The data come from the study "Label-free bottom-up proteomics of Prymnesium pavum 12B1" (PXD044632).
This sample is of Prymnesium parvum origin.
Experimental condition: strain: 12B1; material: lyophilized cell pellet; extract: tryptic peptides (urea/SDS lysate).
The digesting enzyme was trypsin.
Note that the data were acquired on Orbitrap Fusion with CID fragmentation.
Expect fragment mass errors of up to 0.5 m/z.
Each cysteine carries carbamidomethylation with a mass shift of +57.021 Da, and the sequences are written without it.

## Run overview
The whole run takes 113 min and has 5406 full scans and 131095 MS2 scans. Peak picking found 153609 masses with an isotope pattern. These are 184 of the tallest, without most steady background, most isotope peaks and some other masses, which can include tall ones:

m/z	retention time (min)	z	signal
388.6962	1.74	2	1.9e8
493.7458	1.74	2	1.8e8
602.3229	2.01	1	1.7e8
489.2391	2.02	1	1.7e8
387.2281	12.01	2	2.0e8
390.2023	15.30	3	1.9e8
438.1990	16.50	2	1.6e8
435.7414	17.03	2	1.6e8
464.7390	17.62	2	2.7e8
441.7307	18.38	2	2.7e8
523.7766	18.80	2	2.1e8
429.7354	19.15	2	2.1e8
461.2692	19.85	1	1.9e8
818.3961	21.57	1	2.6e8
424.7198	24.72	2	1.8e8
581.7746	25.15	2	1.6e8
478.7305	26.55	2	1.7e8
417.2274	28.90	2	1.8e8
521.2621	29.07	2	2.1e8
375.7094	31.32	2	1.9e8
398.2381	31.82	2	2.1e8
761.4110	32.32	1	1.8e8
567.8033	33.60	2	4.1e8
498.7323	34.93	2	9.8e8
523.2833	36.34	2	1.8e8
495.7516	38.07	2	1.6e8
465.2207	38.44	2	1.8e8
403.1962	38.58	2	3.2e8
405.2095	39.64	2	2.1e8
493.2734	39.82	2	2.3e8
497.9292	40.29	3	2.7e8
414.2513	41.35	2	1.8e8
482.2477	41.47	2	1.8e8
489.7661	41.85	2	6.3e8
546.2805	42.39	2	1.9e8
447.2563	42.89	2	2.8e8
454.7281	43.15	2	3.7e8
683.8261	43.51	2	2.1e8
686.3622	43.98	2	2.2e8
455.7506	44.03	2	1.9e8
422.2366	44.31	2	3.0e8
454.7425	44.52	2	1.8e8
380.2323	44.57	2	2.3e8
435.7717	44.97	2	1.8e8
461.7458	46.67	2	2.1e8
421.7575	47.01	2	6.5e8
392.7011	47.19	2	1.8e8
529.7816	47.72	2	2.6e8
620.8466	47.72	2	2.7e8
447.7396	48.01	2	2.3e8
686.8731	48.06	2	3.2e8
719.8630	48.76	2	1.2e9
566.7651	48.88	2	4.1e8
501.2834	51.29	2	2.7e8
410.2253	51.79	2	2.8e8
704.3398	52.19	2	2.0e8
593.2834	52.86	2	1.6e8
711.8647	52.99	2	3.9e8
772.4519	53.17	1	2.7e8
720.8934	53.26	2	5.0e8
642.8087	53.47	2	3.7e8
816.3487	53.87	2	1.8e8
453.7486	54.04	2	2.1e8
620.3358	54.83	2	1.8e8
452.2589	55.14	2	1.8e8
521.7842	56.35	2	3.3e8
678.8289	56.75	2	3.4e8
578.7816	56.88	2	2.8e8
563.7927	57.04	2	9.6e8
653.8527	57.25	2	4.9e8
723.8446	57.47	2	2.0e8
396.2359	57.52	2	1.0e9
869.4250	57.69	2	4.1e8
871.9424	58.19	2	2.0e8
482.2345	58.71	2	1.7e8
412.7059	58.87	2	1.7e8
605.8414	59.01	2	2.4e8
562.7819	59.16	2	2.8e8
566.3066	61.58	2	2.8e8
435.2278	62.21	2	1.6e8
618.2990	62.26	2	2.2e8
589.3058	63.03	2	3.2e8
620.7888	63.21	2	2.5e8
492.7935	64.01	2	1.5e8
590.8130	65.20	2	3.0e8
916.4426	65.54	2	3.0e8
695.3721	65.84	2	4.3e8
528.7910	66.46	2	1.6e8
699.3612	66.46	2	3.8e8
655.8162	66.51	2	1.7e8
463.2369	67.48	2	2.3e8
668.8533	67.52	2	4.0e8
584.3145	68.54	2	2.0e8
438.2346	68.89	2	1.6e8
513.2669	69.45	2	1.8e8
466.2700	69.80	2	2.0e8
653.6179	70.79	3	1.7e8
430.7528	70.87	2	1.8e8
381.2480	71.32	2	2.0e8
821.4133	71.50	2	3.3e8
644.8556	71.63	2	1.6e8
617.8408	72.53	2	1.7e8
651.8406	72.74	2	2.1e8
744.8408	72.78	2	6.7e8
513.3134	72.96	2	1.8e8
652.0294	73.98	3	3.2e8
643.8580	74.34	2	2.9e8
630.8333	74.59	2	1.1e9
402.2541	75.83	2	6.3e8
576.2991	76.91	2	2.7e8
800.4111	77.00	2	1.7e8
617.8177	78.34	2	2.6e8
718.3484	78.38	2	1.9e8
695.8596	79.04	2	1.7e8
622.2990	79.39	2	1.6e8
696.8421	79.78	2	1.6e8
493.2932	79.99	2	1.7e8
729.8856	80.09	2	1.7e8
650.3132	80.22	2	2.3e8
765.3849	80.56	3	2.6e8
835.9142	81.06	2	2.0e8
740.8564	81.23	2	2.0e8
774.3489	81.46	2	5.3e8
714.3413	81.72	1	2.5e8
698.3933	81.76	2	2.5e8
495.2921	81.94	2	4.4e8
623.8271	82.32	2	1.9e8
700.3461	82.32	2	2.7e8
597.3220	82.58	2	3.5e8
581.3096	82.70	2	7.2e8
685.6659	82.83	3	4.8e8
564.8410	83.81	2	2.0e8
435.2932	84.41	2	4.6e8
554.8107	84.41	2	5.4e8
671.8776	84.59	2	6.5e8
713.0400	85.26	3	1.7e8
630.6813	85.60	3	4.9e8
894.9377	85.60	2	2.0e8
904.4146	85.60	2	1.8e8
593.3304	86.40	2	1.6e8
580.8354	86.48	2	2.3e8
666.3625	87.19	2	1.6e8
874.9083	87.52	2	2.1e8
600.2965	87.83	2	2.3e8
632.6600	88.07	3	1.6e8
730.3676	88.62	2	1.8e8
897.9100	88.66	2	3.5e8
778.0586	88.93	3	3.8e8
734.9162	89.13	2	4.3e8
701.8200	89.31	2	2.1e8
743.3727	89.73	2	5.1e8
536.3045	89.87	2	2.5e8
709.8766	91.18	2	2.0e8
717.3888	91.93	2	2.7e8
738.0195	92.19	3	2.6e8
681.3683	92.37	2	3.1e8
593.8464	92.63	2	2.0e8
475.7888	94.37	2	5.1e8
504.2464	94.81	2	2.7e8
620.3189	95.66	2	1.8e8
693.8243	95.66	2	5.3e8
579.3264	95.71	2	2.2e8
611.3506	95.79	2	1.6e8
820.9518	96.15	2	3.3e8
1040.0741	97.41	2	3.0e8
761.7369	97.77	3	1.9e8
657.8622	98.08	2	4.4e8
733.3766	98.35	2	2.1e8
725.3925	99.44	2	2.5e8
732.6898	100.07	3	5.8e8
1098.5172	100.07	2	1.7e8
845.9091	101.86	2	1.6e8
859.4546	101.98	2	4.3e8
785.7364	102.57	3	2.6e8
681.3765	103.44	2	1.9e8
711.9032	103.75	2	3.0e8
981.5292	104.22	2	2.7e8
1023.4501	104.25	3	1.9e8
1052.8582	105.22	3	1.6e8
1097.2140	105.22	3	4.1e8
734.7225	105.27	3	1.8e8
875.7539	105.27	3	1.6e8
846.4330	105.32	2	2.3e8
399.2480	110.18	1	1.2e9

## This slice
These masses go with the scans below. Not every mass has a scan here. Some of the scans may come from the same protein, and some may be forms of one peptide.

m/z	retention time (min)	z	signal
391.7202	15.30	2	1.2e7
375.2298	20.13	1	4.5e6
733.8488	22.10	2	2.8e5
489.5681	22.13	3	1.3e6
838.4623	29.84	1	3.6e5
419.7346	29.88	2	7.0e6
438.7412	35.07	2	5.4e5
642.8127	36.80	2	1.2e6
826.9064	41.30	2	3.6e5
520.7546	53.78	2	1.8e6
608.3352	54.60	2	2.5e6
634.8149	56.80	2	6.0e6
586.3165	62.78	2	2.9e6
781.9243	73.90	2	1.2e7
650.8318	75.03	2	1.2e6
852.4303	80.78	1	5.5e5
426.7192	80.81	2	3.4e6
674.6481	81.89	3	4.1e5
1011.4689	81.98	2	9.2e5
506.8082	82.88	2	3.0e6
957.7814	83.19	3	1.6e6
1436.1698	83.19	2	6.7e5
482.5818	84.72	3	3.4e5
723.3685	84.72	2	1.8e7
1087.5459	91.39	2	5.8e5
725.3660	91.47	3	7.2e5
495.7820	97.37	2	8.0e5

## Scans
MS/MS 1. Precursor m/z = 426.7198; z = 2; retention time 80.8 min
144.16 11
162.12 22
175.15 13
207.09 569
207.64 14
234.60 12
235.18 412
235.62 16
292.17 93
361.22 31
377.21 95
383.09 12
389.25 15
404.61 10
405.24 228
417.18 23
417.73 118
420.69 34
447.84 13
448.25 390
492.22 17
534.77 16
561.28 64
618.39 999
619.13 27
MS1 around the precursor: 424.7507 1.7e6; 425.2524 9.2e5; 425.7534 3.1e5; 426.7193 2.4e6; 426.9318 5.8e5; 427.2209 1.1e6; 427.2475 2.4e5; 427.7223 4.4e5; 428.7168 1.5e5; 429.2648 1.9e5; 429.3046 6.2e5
Call: SFGISWR
ID confidence: confident, 99%
From: Fibronectin type-III domain-containing protein (AB1Y20_008477, A0AB34ITZ6)
Assignments: 618.39 (y5), 207.09 (a2), 235.18 (b2), 448.25 (y3), 405.24 (b4), 417.73 (parent-18^2+), 377.21 (a4), 292.17 (b3), 561.28 (y4), 361.22 (y2), 492.22 (b5), 175.15 (y1)

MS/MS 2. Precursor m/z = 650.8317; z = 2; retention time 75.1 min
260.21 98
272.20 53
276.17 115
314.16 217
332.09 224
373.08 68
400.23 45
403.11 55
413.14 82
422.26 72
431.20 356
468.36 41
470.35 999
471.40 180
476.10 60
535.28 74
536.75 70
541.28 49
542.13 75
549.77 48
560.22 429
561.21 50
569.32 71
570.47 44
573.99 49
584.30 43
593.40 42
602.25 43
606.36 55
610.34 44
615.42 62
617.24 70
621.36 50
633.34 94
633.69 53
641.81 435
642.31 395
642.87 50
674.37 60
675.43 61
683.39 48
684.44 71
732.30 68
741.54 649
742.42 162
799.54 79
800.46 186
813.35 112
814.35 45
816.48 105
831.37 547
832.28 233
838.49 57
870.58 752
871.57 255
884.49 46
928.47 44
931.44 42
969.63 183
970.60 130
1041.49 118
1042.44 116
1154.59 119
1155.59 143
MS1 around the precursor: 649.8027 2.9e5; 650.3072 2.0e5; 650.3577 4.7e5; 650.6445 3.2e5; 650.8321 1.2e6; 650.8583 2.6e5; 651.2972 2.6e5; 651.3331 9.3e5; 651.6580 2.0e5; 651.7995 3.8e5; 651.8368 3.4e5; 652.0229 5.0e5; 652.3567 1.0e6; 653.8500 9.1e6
Call: DSEVEGDVPILK
ID confidence: confident, 99%
From: NEDD8-activating enzyme E1 regulatory subunit (AB1Y20_016457, A0AB34IGT7)
Assignments: 470.35 (y4), 870.58 (y8), 741.54 (y7), 831.37 (b8), 641.81 (parent-18^2+), 560.22 (b5), 431.20 (b4), 871.57 (y8 M+1), 832.28 (b8 M+1), 332.09 (b3), 314.16 (b3-18), 969.63 (y9), 471.40 (y4 M+1), 742.42 (y7 M+1), 970.60 (y9 M+1), 1154.59 (b11), 1041.49 (b10), 813.35 (b8-18), 260.21 (y2), 413.14 (b4-18), 542.13 (b5-18), 569.32 (y5), 684.44 (y6), 617.24 (b6), 732.30 (b7), 403.11 (a4), 561.21 (b5 M+1), 814.35 (b8-18 M+1), 928.47 (b9), 593.40 (y11^2+)

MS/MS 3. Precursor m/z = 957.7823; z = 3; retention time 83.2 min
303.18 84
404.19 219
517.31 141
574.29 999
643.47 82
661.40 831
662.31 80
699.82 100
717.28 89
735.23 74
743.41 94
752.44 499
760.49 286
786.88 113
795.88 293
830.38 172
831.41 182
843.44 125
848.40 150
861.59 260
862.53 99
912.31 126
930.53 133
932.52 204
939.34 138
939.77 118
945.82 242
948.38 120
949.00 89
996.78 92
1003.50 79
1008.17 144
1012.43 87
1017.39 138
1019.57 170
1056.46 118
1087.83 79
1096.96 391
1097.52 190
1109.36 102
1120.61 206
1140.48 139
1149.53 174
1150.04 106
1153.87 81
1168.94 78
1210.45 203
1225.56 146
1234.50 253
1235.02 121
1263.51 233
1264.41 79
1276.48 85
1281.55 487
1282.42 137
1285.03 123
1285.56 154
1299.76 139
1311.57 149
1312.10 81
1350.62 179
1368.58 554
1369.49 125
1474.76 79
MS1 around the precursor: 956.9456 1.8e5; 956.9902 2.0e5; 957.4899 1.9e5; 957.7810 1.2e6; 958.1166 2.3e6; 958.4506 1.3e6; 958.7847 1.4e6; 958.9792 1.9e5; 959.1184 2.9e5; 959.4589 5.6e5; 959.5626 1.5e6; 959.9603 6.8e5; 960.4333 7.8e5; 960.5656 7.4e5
Call: VCDTATSLCTTASPGASATSATVSGLTAGR
ID confidence: confident, 99%
From: Fibronectin type-III domain-containing protein (AB1Y20_008477, A0AB34ITZ6)
Assignments: 574.29 (y6), 661.40 (y7), 1368.58 (b13), 752.44 (y17^2+), 1281.55 (b12), 1096.96 (b23-18^2+), 795.88 (y18^2+), 760.49 (y8), 861.59 (y9), 1234.50 (b26^2+), 1263.51 (b12-18), 404.19 (y4), 1120.61 (y12), 932.52 (y10), 1210.45 (b11), 831.41 (y19^2+), 1350.62 (b13-18), 1149.53 (b24^2+), 830.38 (b8-18), 1019.57 (y11), 1285.56 (b27^2+), 848.40 (b8), 1311.57 (b28-18^2+), 1225.56 (b26-18^2+), 517.31 (y5), 1140.48 (b24-18^2+), 1282.42 (b12 M+1), 1369.49 (b13 M+1), 843.44 (y9-18), 1056.46 (b22^2+), 1109.36 (b10), 862.53 (y9 M+1), 743.41 (y8-17 or y17-18^2+), 717.28 (b7-18), 1012.43 (y22^2+), 303.18 (y3), 662.31 (y7 M+1), 1264.41 (b12-18 M+1), 1003.50 (y22-18^2+), 1168.94 (b25-18^2+), 735.23 (b7)

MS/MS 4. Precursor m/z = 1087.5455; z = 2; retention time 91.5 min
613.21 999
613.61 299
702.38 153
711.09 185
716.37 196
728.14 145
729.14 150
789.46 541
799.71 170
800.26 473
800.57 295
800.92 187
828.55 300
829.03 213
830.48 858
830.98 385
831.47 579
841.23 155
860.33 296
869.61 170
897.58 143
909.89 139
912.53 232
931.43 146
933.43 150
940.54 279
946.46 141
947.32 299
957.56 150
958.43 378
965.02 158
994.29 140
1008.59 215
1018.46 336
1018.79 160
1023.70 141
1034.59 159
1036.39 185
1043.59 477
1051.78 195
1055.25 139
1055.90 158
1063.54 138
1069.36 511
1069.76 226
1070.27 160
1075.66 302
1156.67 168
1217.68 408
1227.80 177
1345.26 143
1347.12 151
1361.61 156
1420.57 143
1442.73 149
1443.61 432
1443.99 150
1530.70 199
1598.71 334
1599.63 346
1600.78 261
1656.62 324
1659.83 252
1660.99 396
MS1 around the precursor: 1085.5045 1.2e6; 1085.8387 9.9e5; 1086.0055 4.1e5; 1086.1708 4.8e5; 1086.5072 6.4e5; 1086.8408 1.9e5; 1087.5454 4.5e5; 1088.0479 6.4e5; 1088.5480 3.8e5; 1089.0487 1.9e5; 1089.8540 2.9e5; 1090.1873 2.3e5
Call: VSEISAELQQAASASGADAAVAK
ID confidence: fairly confident, 90%
From: NEDD8-activating enzyme E1 regulatory subunit (AB1Y20_016457, A0AB34IGT7)
Assignments: 789.46 (y9), 1217.68 (y14), 1018.46 (y12), 947.32 (y11), 860.33 (y10), 940.54 (b9-17), 716.37 (b7), 1156.67 (b11), 702.38 (y8), 957.56 (b9)

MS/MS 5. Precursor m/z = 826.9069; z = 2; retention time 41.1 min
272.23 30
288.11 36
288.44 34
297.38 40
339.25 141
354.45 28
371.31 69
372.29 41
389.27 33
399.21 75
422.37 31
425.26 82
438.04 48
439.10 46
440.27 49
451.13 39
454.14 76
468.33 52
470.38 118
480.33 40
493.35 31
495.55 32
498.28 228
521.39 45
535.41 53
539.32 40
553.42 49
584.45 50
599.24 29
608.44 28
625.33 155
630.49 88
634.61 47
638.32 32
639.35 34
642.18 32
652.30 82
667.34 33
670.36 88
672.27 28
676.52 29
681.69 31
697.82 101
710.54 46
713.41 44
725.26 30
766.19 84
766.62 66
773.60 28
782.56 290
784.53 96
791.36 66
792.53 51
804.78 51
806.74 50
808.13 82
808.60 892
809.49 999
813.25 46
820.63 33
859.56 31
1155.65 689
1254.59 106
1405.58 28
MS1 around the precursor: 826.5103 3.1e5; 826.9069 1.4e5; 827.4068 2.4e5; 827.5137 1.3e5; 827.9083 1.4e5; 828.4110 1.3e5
Call: unknown

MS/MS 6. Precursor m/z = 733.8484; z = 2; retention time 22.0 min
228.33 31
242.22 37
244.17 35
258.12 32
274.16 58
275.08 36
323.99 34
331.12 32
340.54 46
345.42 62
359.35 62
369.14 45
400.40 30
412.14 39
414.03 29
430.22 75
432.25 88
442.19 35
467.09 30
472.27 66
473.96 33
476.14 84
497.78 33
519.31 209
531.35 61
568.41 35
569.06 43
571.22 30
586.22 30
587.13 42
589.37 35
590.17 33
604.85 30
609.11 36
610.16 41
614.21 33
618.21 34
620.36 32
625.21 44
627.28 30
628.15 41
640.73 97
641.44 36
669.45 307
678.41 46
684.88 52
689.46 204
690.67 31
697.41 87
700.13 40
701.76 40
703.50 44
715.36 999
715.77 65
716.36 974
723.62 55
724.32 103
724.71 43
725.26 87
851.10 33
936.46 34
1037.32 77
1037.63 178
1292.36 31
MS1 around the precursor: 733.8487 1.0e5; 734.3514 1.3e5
Call: ADAGDPSNAHTAAIR
ID confidence: confident, 99%
From: CRAL-TRIO domain-containing protein (AB1Y20_015182, A0AB34K009)
Assignments: 519.31 (y10^2+ or b11^2+), 689.46 (y14-18^2+), 1037.63 (y10), 640.73 (y13^2+), 359.35 (y3), 531.35 (y5), 412.14 (b5-18), 936.46 (b10), 614.21 (b7), 258.12 (b3)

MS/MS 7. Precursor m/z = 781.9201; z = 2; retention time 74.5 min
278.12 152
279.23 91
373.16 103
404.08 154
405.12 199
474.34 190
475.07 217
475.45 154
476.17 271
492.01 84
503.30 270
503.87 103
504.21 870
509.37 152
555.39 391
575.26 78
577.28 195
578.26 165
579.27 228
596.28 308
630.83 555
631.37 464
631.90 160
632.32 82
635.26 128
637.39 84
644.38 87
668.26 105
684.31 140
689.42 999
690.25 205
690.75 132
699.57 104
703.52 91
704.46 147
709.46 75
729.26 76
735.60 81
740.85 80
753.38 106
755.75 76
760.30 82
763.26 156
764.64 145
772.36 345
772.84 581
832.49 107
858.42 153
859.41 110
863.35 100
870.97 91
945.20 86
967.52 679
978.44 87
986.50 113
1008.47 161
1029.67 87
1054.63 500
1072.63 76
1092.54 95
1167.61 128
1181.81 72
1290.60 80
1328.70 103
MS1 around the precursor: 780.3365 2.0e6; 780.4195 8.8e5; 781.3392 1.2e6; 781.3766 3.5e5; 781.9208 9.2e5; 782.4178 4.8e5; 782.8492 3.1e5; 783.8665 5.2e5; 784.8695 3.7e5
Call: NAPILSPADEPPLTK
ID confidence: confident, 99%
From: CRAL-TRIO domain-containing protein (AB1Y20_015182, A0AB34K009)
Assignments: 689.42 (y13^2+), 967.52 (y9), 772.84 (parent-18^2+), 1054.63 (y10), 555.39 (y5), 596.28 (b6), 579.27 (b6-17), 1008.47 (b10), 509.37 (b5), 684.31 (y6), 1167.61 (y11), 575.26 (y11-18^2+)

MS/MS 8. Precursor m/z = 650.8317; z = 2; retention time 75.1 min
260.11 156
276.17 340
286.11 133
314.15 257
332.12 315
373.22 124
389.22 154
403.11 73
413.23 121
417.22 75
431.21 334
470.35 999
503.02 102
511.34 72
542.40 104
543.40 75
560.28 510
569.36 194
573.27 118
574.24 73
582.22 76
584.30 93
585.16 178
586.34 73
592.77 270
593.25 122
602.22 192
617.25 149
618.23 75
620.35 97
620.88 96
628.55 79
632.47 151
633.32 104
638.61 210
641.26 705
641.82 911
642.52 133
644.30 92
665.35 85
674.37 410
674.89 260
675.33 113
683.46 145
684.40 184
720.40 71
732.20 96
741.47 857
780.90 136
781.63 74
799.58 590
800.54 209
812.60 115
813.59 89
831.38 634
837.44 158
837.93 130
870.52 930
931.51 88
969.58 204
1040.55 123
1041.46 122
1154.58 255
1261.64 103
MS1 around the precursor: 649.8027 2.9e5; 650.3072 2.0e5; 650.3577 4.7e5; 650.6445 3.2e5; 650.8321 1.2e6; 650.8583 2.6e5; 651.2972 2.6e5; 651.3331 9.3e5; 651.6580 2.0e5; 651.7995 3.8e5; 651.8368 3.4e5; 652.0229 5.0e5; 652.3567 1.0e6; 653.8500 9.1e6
Same precursor as scan 2 and at about the same time. The peaks in common include scan 2's y2, y4, y5, y6, y7, y8, y9 and y11^2+.
Call: DSEVEGDVPILK
ID confidence: confident, 99%
From: NEDD8-activating enzyme E1 regulatory subunit (AB1Y20_016457, A0AB34IGT7)
Assignments: 470.35 (y4), 870.52 (y8), 641.82 (parent-18^2+), 741.47 (y7), 831.38 (b8), 560.28 (b5), 431.21 (b4), 332.12 (b3), 314.15 (b3-18), 1154.58 (b11), 969.58 (y9), 569.36 (y5), 684.40 (y6), 260.11 (y2), 617.25 (b6), 373.22 (y3), 593.25 (y11^2+), 413.23 (b4-18), 732.20 (b7), 618.23 (b6 M+1), 403.11 (a4)

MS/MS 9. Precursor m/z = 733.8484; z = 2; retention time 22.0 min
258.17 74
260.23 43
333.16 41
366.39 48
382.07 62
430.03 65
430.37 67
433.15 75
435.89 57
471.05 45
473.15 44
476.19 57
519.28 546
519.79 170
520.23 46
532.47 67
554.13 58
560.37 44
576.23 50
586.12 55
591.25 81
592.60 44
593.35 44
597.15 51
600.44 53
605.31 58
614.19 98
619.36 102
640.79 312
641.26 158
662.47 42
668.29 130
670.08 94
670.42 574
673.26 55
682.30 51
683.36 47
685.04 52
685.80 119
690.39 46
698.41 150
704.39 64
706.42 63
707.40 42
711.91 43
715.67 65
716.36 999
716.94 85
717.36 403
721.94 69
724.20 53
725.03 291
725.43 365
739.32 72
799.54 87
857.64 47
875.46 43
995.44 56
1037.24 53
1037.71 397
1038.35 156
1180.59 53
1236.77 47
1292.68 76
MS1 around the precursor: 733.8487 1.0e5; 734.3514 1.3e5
Same precursor as scan 6 and at about the same time. Shared peaks include that scan's b3, b7, y10 and y13^2+.
Call: ADAGDPSNAHTAAIR
ID confidence: confident, 99%
From: CRAL-TRIO domain-containing protein (AB1Y20_015182, A0AB34K009)
Assignments: 519.28 (y10^2+ or b11^2+), 1037.71 (y10), 640.79 (y13^2+), 725.03 (parent-18^2+), 698.41 (y14^2+), 668.29 (y6), 614.19 (b7), 799.54 (b9), 1292.68 (b14), 258.17 (b3), 471.05 (y9^2+)

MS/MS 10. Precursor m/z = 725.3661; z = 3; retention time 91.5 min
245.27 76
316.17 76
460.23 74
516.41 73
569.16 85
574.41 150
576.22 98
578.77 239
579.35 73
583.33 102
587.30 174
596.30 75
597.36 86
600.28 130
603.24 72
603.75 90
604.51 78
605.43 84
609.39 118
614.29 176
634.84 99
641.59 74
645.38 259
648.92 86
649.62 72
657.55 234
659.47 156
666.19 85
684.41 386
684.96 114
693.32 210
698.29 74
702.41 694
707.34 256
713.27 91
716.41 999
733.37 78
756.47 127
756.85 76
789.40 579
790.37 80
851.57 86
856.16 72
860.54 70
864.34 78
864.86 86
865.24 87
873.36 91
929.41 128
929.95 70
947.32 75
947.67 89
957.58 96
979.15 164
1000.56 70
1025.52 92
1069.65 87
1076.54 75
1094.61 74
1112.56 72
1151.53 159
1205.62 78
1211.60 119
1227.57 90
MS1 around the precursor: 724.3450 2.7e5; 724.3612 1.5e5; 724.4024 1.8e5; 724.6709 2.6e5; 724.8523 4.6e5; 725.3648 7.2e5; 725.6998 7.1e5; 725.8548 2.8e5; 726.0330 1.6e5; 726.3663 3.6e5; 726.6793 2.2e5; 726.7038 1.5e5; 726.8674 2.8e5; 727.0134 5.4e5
The same neutral mass as scan 4, in a different charge state and at about the same time. The peaks in common include that scan's b7, b9, y8, y9 and y10.
Call: VSEISAELQQAASASGADAAVAK
ID confidence: confident, 99%
From: NEDD8-activating enzyme E1 regulatory subunit (AB1Y20_016457, A0AB34IGT7)
Assignments: 716.41 (b7), 702.41 (y8), 789.40 (y9), 684.41 (b14-18^2+ or y8-18), 645.38 (y7), 578.77 (b11^2+), 693.32 (b14^2+), 614.29 (b12^2+), 587.30 (b6), 979.15 (b21^2+), 574.41 (y6), 600.28 (y14-18^2+), 756.47 (b16-18^2+), 609.39 (y14^2+), 957.58 (b9), 873.36 (y19^2+), 1227.57 (b12), 648.92 (b13-18^2+), 605.43 (b12-18^2+), 790.37 (y9 M+1), 316.17 (b3), 698.29 (b7-18), 516.41 (b5), 860.54 (y10), 1000.56 (y12-18)

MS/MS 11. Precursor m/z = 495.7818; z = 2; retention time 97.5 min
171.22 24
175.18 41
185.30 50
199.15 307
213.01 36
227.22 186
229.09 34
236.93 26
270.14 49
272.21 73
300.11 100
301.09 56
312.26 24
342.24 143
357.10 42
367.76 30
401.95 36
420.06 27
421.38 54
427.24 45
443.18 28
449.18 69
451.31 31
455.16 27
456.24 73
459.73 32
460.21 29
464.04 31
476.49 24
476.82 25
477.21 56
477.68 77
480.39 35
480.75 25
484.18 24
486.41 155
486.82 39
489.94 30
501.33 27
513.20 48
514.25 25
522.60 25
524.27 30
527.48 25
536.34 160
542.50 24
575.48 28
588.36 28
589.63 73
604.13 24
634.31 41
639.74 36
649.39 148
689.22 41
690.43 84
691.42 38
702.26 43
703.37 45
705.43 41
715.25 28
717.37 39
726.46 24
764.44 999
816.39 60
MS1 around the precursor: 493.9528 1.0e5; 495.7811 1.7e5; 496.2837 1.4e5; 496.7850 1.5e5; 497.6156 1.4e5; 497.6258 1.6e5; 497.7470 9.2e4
Call: LLDLDFVR
ID confidence: confident, 99%
From: AB hydrolase-1 domain-containing protein (AB1Y20_007177, A0AB34IUI8)
Assignments: 764.44 (y6), 199.15 (a2), 227.22 (b2), 536.34 (y4), 649.39 (y5), 342.24 (b3), 816.39 (b7), 421.38 (y3), 175.18 (y1), 717.37 (b6)

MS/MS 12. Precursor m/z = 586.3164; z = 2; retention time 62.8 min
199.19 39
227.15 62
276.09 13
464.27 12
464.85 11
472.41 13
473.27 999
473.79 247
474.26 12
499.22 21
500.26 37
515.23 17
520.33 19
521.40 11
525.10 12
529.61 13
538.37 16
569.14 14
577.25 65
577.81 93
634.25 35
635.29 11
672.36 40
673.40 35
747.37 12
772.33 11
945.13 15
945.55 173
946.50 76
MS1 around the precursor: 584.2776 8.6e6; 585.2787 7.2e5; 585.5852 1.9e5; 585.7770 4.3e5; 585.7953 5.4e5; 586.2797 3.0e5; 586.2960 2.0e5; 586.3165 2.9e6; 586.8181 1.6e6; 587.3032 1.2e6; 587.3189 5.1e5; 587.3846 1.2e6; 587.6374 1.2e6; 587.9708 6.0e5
Call: LLPTLNDETR
ID confidence: confident, 99%
From: NEDD8-activating enzyme E1 regulatory subunit (AB1Y20_016457, A0AB34IGT7)
Assignments: 473.27 (y8^2+), 945.55 (y8), 946.50 (y8 M+1), 577.25 (parent-18^2+), 227.15 (b2), 199.19 (a2), 634.25 (y5), 538.37 (b5)

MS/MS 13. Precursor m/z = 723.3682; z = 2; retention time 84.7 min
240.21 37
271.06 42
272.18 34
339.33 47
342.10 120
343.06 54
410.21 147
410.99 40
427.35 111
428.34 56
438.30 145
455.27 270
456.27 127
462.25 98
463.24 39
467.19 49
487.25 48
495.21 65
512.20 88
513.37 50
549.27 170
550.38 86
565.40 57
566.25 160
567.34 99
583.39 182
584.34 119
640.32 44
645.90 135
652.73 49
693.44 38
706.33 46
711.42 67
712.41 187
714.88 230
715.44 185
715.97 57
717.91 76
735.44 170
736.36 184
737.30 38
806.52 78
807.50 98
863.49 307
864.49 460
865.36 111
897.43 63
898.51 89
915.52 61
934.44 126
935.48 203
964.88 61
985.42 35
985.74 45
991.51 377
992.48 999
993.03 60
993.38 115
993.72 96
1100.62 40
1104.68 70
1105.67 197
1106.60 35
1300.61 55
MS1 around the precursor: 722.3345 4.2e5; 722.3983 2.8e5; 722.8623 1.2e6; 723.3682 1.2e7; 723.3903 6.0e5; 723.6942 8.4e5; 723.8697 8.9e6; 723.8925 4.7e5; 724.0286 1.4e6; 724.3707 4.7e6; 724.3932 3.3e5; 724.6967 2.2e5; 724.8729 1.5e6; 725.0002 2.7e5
Call: GVNALGAGAWSDSLK
ID confidence: confident, 99%
From: Fibronectin type-III domain-containing protein (AB1Y20_008477, A0AB34ITZ6)
Assignments: 991.51 (y10), 863.49 (y8), 455.27 (b5), 583.39 (b7), 735.44 (y6), 549.27 (y5), 566.25 (b7-17), 438.30 (b5-17), 934.44 (y9), 342.10 (b4), 427.35 (a5), 462.25 (y4), 512.20 (b6), 806.52 (y7), 1104.68 (y11), 711.42 (b9), 495.21 (b6-17), 897.43 (b10), 565.40 (b7-18), 487.25 (y10-18^2+), 640.32 (b8), 271.06 (b3), 463.24 (y4 M+1), 693.44 (b9-18)

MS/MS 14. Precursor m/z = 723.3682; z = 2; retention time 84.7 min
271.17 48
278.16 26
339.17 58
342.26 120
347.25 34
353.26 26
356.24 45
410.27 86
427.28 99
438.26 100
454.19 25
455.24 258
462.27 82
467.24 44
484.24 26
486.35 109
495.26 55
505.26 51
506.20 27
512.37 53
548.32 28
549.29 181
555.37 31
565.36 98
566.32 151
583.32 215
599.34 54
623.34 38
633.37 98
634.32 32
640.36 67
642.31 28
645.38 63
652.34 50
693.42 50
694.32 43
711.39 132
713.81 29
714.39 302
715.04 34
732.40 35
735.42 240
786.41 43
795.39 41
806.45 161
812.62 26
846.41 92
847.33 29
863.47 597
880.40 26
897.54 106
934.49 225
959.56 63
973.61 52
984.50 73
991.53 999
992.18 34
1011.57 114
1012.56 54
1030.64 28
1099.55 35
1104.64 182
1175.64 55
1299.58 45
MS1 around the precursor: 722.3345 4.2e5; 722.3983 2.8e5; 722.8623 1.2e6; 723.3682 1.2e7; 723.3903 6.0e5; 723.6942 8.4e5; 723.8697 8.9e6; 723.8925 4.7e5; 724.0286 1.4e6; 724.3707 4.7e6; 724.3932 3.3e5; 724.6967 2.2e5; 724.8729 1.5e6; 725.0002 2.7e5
Same precursor as scan 13 and at about the same time. The peaks in common include scan 13's y4, y5, y6, y7, y8, y9, y10 and y11.
Call: GVNALGAGAWSDSLK
ID confidence: confident, 99%
From: Fibronectin type-III domain-containing protein (AB1Y20_008477, A0AB34ITZ6)
Assignments: 991.53 (y10), 863.47 (y8), 714.39 (parent-18^2+), 455.24 (b5), 735.42 (y6), 934.49 (y9), 583.32 (b7), 1104.64 (y11), 549.29 (y5), 806.45 (y7), 566.32 (b7-17), 711.39 (b9), 342.26 (b4), 897.54 (b10), 438.26 (b5-17), 427.28 (a5), 565.36 (b7-18), 846.41 (y8-17), 462.27 (y4), 984.50 (b11), 640.36 (b8), 645.38 (y13^2+), 1175.64 (y12), 495.26 (b6-17), 512.37 (b6), 693.42 (b9-18), 271.17 (b3), 1299.58 (b14), 623.34 (b8-17), 1099.55 (b12), 347.25 (y3), 555.37 (a7), 847.33 (y8-17 M+1), 484.24 (a6), 880.40 (b10-17)

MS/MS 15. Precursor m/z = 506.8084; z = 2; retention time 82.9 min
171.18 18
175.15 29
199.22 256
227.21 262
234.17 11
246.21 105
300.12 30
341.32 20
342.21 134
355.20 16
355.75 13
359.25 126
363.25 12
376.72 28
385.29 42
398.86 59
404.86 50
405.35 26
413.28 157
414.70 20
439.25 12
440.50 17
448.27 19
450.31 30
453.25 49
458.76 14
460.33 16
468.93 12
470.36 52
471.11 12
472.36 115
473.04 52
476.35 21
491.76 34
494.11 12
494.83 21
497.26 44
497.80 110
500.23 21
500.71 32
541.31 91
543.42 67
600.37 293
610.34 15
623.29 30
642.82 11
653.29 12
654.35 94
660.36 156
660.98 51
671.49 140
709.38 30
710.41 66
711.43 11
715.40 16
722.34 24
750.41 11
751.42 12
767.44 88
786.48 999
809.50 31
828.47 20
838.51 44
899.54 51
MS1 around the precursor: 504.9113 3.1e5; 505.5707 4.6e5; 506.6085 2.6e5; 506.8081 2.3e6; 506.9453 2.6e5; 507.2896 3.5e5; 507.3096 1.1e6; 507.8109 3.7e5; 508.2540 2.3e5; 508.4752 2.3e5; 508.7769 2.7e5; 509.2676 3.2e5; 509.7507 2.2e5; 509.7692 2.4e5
Call: ILDAGALLAR
ID confidence: confident, 99%
From: CRAL-TRIO domain-containing protein (AB1Y20_015182, A0AB34K009)
Assignments: 786.48 (y8), 600.37 (y6), 227.21 (b2), 199.22 (a2), 413.28 (b4), 671.49 (y7), 342.21 (b3), 359.25 (y3), 472.36 (y4), 497.80 (parent-18^2+), 246.21 (y2), 654.35 (b7), 541.31 (b6), 767.44 (b8), 543.42 (y5), 470.36 (b5), 899.54 (y9), 838.51 (b9), 385.29 (a4), 450.31 (y9^2+), 175.15 (y1), 341.32 (y3-18)

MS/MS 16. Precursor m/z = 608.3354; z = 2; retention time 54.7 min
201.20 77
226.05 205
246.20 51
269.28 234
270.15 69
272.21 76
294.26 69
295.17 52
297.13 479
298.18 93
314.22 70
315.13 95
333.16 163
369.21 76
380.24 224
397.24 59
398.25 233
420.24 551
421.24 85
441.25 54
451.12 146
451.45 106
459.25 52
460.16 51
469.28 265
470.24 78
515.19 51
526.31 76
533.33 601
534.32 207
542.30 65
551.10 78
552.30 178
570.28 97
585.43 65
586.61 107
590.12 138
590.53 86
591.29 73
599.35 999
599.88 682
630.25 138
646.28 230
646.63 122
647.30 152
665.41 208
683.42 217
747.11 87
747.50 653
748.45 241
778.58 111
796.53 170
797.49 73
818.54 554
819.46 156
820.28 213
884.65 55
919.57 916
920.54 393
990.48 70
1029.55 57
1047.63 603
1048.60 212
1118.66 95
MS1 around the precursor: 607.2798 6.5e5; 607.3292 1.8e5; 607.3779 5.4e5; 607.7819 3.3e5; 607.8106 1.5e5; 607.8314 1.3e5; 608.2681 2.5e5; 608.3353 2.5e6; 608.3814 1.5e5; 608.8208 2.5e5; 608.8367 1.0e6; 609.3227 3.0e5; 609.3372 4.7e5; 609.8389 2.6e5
Call: PAGATATILSSAR
ID confidence: confident, 99%
From: NEDD8-activating enzyme E1 regulatory subunit (AB1Y20_016457, A0AB34IGT7)
Assignments: 599.35 (parent-18^2+), 919.57 (y9), 747.50 (y7), 1047.63 (y11), 533.33 (y5), 818.54 (y8), 420.24 (y4), 297.13 (b4), 920.54 (y9 M+1), 469.28 (b6), 748.45 (y7 M+1), 269.28 (a4), 398.25 (b5), 646.28 (y6), 380.24 (b5-18), 683.42 (b8), 1048.60 (y11 M+1), 665.41 (b8-18), 534.32 (y5 M+1), 226.05 (b3), 552.30 (b7-18), 796.53 (b9), 333.16 (y3), 819.46 (y8 M+1), 778.58 (b9-18), 570.28 (b7), 1118.66 (y12), 421.24 (y4 M+1), 470.24 (b6 M+1), 797.49 (b9 M+1), 990.48 (y10), 542.30 (a7), 1029.55 (y11-18), 441.25 (a6), 246.20 (y2)

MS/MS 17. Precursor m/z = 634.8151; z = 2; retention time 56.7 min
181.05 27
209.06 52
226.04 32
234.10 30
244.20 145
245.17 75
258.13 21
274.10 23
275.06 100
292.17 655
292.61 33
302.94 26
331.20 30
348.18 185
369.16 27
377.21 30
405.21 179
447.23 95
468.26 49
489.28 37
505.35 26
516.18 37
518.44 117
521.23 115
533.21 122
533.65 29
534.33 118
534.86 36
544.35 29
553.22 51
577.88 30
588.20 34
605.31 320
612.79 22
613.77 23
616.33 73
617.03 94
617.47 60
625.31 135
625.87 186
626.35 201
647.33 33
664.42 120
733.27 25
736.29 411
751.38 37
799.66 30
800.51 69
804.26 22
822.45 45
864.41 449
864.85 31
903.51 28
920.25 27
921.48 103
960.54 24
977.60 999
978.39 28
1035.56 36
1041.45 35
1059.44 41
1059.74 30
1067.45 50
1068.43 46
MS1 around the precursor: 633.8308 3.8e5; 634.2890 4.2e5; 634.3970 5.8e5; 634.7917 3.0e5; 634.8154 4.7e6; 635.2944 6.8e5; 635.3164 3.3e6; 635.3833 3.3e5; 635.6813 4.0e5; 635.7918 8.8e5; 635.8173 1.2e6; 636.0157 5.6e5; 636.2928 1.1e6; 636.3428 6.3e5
Call: YQLQMSAVNSK
ID confidence: confident, 99%
From: Fibronectin type-III domain-containing protein (AB1Y20_008477, A0AB34ITZ6)
Assignments: 977.60 (y9), 292.17 (b2), 864.41 (y8), 736.29 (y7), 605.31 (y6), 625.87 (parent-18^2+), 348.18 (y3), 405.21 (b3), 533.21 (b4), 664.42 (b5), 518.44 (y5), 921.48 (b8), 275.06 (b2-17), 447.23 (y4), 822.45 (b7), 489.28 (y9^2+), 516.18 (b4-17), 751.38 (b6), 1035.56 (b9), 588.20 (y6-17), 647.33 (b5-17), 331.20 (y3-17), 377.21 (a3), 234.10 (y2), 903.51 (b8-18), 505.35 (a4), 733.27 (b6-18), 960.54 (y9-17), 274.10 (b2-18)

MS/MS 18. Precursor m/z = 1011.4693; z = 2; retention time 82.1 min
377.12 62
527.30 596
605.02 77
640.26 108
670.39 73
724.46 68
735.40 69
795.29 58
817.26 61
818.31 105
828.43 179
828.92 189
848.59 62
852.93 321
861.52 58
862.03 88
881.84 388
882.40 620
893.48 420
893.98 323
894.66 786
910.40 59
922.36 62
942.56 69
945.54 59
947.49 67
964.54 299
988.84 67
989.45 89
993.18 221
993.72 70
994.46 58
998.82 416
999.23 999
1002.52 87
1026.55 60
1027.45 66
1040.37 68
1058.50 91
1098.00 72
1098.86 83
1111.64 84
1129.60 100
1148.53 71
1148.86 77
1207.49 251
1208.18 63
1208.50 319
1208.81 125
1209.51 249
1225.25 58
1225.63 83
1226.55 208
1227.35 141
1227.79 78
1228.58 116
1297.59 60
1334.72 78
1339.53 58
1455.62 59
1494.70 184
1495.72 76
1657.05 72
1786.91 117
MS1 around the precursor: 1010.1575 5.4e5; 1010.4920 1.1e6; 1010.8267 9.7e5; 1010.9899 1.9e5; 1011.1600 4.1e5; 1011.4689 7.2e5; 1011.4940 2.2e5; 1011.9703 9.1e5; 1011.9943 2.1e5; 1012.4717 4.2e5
Call: TSEPGSEWALAGTTSAVDSR
ID confidence: fairly confident, 90%
From: Fibronectin type-III domain-containing protein (AB1Y20_008477, A0AB34ITZ6)
Assignments: 893.48 (y9), 852.93 (y17^2+), 964.54 (y10), 818.31 (y8-18), 1129.60 (b11), 1058.50 (b10), 1002.52 (parent-18^2+), 1111.64 (b11-18), 1334.72 (y13), 670.39 (b7-18), 1148.53 (y12), 735.40 (y7), 1040.37 (b10-18), 947.49 (y10-17), 377.12 (y3), 945.54 (b9)

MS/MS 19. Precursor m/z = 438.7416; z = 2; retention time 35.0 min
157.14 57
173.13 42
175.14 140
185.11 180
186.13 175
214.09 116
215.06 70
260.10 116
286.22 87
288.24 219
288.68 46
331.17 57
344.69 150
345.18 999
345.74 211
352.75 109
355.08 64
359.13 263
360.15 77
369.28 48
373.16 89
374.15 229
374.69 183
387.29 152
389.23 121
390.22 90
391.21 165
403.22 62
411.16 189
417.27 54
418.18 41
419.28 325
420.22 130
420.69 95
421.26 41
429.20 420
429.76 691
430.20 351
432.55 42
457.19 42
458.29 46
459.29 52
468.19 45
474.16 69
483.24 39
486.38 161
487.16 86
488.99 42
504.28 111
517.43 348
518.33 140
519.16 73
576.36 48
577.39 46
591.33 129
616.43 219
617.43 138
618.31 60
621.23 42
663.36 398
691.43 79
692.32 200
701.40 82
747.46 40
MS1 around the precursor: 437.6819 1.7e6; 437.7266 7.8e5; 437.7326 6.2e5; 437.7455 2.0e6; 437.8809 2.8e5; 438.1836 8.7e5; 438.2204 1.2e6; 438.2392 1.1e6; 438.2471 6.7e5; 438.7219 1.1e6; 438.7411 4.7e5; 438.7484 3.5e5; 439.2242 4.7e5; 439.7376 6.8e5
Call: GAMVQTLR picked at isotope +1
ID confidence: confident, 99%
From: CRAL-TRIO domain-containing protein (AB1Y20_015182, A0AB34K009)
Assignments: 429.20 (parent-18^2+), 517.43 (y4), 359.13 (b4), 616.43 (y5), 288.24 (y2), 175.14 (y1), 518.33 (y4 M+1), 389.23 (y3), 260.10 (b3), 701.40 (b7), 360.15 (b4 M+1), 157.14 (y1-18), 331.17 (a4), 459.29 (a5), 747.46 (y6)

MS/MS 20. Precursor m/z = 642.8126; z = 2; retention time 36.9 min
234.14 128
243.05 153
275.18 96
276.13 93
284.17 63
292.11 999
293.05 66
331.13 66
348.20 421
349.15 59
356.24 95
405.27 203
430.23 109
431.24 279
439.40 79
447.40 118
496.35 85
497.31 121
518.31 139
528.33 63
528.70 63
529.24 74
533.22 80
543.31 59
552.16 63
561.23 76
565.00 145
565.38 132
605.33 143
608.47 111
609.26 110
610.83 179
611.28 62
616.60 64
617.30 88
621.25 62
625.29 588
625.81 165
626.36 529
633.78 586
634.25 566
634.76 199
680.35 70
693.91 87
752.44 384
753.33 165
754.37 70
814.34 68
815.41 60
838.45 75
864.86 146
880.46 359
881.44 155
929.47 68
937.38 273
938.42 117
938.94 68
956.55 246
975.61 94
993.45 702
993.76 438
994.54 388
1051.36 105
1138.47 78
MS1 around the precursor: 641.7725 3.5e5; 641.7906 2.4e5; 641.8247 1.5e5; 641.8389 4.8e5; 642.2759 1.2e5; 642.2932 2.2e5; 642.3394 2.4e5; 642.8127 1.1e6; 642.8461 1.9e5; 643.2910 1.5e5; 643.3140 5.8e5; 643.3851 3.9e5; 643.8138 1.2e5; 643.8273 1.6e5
Compared with scan 17, the neutral mass is about 15.99 Da heavier. Recurring here: scan 17's b2, b3, b4, y2, y3, y4, y5 and y6. Shifted by that mass: that scan's b5 to 680.35, b7 to 838.45, b8 to 937.38, b9 to 1051.36, y7 to 752.44.
Call: YQLQM(ox)SAVNSK
ID confidence: confident, 99%
From: Fibronectin type-III domain-containing protein (AB1Y20_008477, A0AB34ITZ6)
Assignments: 292.11 (b2), 993.45 (y9), 633.78 (parent-18^2+), 348.20 (y3), 752.44 (y7), 880.46 (y8), 937.38 (b8), 405.27 (b3), 753.33 (y7 M+1), 881.44 (y8 M+1), 605.33 (y6), 518.31 (y5), 234.14 (y2), 497.31 (y9^2+), 447.40 (y4), 938.42 (b8 M+1), 430.23 (y4-17), 1051.36 (b9), 275.18 (b2-17), 533.22 (b4), 1138.47 (b10), 561.23 (y10^2+), 838.45 (b7), 680.35 (b5), 331.13 (y3-17)

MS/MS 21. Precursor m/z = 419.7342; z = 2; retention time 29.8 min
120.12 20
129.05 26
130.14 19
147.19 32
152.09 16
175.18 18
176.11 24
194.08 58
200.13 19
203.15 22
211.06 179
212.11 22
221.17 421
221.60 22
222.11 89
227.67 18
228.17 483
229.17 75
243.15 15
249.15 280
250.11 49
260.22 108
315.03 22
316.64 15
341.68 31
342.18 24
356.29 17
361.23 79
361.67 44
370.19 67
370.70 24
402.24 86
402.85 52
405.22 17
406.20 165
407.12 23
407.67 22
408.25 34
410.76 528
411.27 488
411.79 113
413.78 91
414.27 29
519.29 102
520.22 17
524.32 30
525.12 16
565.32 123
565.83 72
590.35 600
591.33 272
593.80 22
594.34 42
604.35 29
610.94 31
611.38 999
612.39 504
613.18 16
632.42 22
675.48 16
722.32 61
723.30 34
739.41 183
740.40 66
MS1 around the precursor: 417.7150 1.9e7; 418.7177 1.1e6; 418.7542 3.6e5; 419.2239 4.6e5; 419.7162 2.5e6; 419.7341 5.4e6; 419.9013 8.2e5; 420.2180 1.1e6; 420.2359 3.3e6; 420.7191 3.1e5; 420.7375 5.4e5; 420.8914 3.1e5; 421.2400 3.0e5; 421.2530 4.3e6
Call: VQSYTLK
ID confidence: confident, 99%
From: Fibronectin type-III domain-containing protein (AB1Y20_008477, A0AB34ITZ6)
Assignments: 611.38 (y5), 410.76 (parent-18^2+), 612.39 (y5 M+1), 228.17 (b2), 739.41 (y6), 211.06 (b2-17), 260.22 (y2), 361.23 (y3), 370.19 (y6^2+), 740.40 (y6 M+1), 722.32 (y6-17), 594.34 (y5-17), 723.30 (y6-17 M+1), 147.19 (y1), 524.32 (y4), 129.05 (y1-18)

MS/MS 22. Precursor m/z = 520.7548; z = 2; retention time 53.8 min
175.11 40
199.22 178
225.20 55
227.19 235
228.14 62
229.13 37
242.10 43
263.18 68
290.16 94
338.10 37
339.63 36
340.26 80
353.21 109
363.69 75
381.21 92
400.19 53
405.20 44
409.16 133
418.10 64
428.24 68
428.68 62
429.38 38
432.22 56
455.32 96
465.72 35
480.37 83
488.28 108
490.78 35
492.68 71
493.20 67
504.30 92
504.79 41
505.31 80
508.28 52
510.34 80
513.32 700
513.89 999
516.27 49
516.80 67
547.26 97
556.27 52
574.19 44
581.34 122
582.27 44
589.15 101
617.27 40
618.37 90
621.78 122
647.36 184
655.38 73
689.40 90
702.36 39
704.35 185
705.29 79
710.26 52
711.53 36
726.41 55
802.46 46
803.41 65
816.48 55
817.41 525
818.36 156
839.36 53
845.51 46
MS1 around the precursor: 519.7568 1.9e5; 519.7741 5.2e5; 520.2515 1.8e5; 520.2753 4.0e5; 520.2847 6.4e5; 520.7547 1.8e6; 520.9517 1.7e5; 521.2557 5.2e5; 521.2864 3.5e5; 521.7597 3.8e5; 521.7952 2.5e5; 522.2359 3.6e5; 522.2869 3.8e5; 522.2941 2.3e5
Call: not identified

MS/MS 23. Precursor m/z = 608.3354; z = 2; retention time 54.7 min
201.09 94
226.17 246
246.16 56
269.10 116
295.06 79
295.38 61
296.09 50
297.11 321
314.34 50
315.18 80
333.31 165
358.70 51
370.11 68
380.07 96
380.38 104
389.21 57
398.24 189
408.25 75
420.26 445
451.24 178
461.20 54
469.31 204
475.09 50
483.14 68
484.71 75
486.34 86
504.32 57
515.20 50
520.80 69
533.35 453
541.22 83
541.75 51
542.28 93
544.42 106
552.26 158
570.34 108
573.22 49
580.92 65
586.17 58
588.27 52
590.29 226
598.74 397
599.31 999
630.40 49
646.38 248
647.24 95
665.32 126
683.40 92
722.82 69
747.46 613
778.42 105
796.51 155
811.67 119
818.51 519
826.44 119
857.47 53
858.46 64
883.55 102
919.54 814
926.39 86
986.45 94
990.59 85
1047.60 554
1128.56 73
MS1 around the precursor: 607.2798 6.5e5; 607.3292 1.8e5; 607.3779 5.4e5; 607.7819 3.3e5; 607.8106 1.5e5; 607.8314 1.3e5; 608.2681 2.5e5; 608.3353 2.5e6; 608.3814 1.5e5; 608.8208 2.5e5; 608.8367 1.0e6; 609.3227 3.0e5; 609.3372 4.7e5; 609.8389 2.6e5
The same precursor as scan 16 and at about the same time. Shared peaks include that scan's y4, y5, y6, y7, y8, y9, y10 and y11.
Call: PAGATATILSSAR
ID confidence: confident, 99%
From: NEDD8-activating enzyme E1 regulatory subunit (AB1Y20_016457, A0AB34IGT7)
Assignments: 599.31 (parent-18^2+), 919.54 (y9), 747.46 (y7), 1047.60 (y11), 818.51 (y8), 533.35 (y5), 420.26 (y4), 297.11 (b4), 646.38 (y6), 226.17 (b3), 469.31 (b6), 398.24 (b5), 451.24 (b6-18), 333.31 (y3), 552.26 (b7-18), 796.51 (b9), 665.32 (b8-18), 269.10 (a4), 570.34 (b7), 778.42 (b9-18), 883.55 (b10), 647.24 (y6 M+1), 683.40 (b8), 990.59 (y10), 315.18 (y3-18), 246.16 (y2)

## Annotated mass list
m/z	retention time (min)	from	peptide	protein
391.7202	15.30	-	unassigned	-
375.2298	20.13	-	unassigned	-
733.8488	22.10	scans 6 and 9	ADAGDPSNAHTAAIR	CRAL-TRIO domain-containing protein (A0AB34K009)
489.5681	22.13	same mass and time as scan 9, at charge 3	ADAGDPSNAHTAAIR	CRAL-TRIO domain-containing protein (A0AB34K009)
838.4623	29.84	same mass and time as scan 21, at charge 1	VQSYTLK	Fibronectin type-III domain-containing protein (A0AB34ITZ6)
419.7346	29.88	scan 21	VQSYTLK	Fibronectin type-III domain-containing protein (A0AB34ITZ6)
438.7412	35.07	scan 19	GAMVQTLR picked at isotope +1	CRAL-TRIO domain-containing protein (A0AB34K009)
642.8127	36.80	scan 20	YQLQM(ox)SAVNSK	Fibronectin type-III domain-containing protein (A0AB34ITZ6)
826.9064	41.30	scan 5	unassigned	-
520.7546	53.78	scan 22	unassigned	-
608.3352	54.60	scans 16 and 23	PAGATATILSSAR	NEDD8-activating enzyme E1 regulatory subunit (A0AB34IGT7)
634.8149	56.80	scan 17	YQLQMSAVNSK	Fibronectin type-III domain-containing protein (A0AB34ITZ6)
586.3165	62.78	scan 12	LLPTLNDETR	NEDD8-activating enzyme E1 regulatory subunit (A0AB34IGT7)
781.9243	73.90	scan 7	NAPILSPADEPPLTK	CRAL-TRIO domain-containing protein (A0AB34K009)
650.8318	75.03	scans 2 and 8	DSEVEGDVPILK	NEDD8-activating enzyme E1 regulatory subunit (A0AB34IGT7)
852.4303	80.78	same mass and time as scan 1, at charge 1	SFGISWR	Fibronectin type-III domain-containing protein (A0AB34ITZ6)
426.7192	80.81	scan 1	SFGISWR	Fibronectin type-III domain-containing protein (A0AB34ITZ6)
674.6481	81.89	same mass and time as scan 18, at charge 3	TSEPGSEWALAGTTSAVDSR	Fibronectin type-III domain-containing protein (A0AB34ITZ6)
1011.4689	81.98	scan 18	TSEPGSEWALAGTTSAVDSR	Fibronectin type-III domain-containing protein (A0AB34ITZ6)
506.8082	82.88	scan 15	ILDAGALLAR	CRAL-TRIO domain-containing protein (A0AB34K009)
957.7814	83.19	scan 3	VCDTATSLCTTASPGASATSATVSGLTAGR	Fibronectin type-III domain-containing protein (A0AB34ITZ6)
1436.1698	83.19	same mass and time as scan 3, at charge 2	VCDTATSLCTTASPGASATSATVSGLTAGR	Fibronectin type-III domain-containing protein (A0AB34ITZ6)
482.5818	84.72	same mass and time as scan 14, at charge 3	GVNALGAGAWSDSLK	Fibronectin type-III domain-containing protein (A0AB34ITZ6)
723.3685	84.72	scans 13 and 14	GVNALGAGAWSDSLK	Fibronectin type-III domain-containing protein (A0AB34ITZ6)
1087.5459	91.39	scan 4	VSEISAELQQAASASGADAAVAK	NEDD8-activating enzyme E1 regulatory subunit (A0AB34IGT7)
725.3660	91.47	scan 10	VSEISAELQQAASASGADAAVAK	NEDD8-activating enzyme E1 regulatory subunit (A0AB34IGT7)
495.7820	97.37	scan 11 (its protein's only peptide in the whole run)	LLDLDFVR	AB hydrolase-1 domain-containing protein (A0AB34IUI8) (rests on one peptide)

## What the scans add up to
- Scans 1, 3, 13, 14, 17, 18, 20 and 21: 6 peptides of Fibronectin type-III domain-containing protein (AB1Y20_008477, A0AB34ITZ6). These scans cover residues 319-333, 376-382, 1630-1640, 1696-1725, 1970-1976 and 2293-2312 of its 4635 residues.
- Scans 2, 4, 8, 10, 12, 16 and 23: 4 peptides of NEDD8-activating enzyme E1 regulatory subunit (AB1Y20_016457, A0AB34IGT7). These scans cover residues 850-862, 865-887, 1005-1014 and 1040-1051 of its 1128 residues.
- Scans 6, 7, 9, 15 and 19: 4 peptides of CRAL-TRIO domain-containing protein (AB1Y20_015182, A0AB34K009). These scans cover residues 83-92, 325-339, 428-435 and 605-619 of its 650 residues.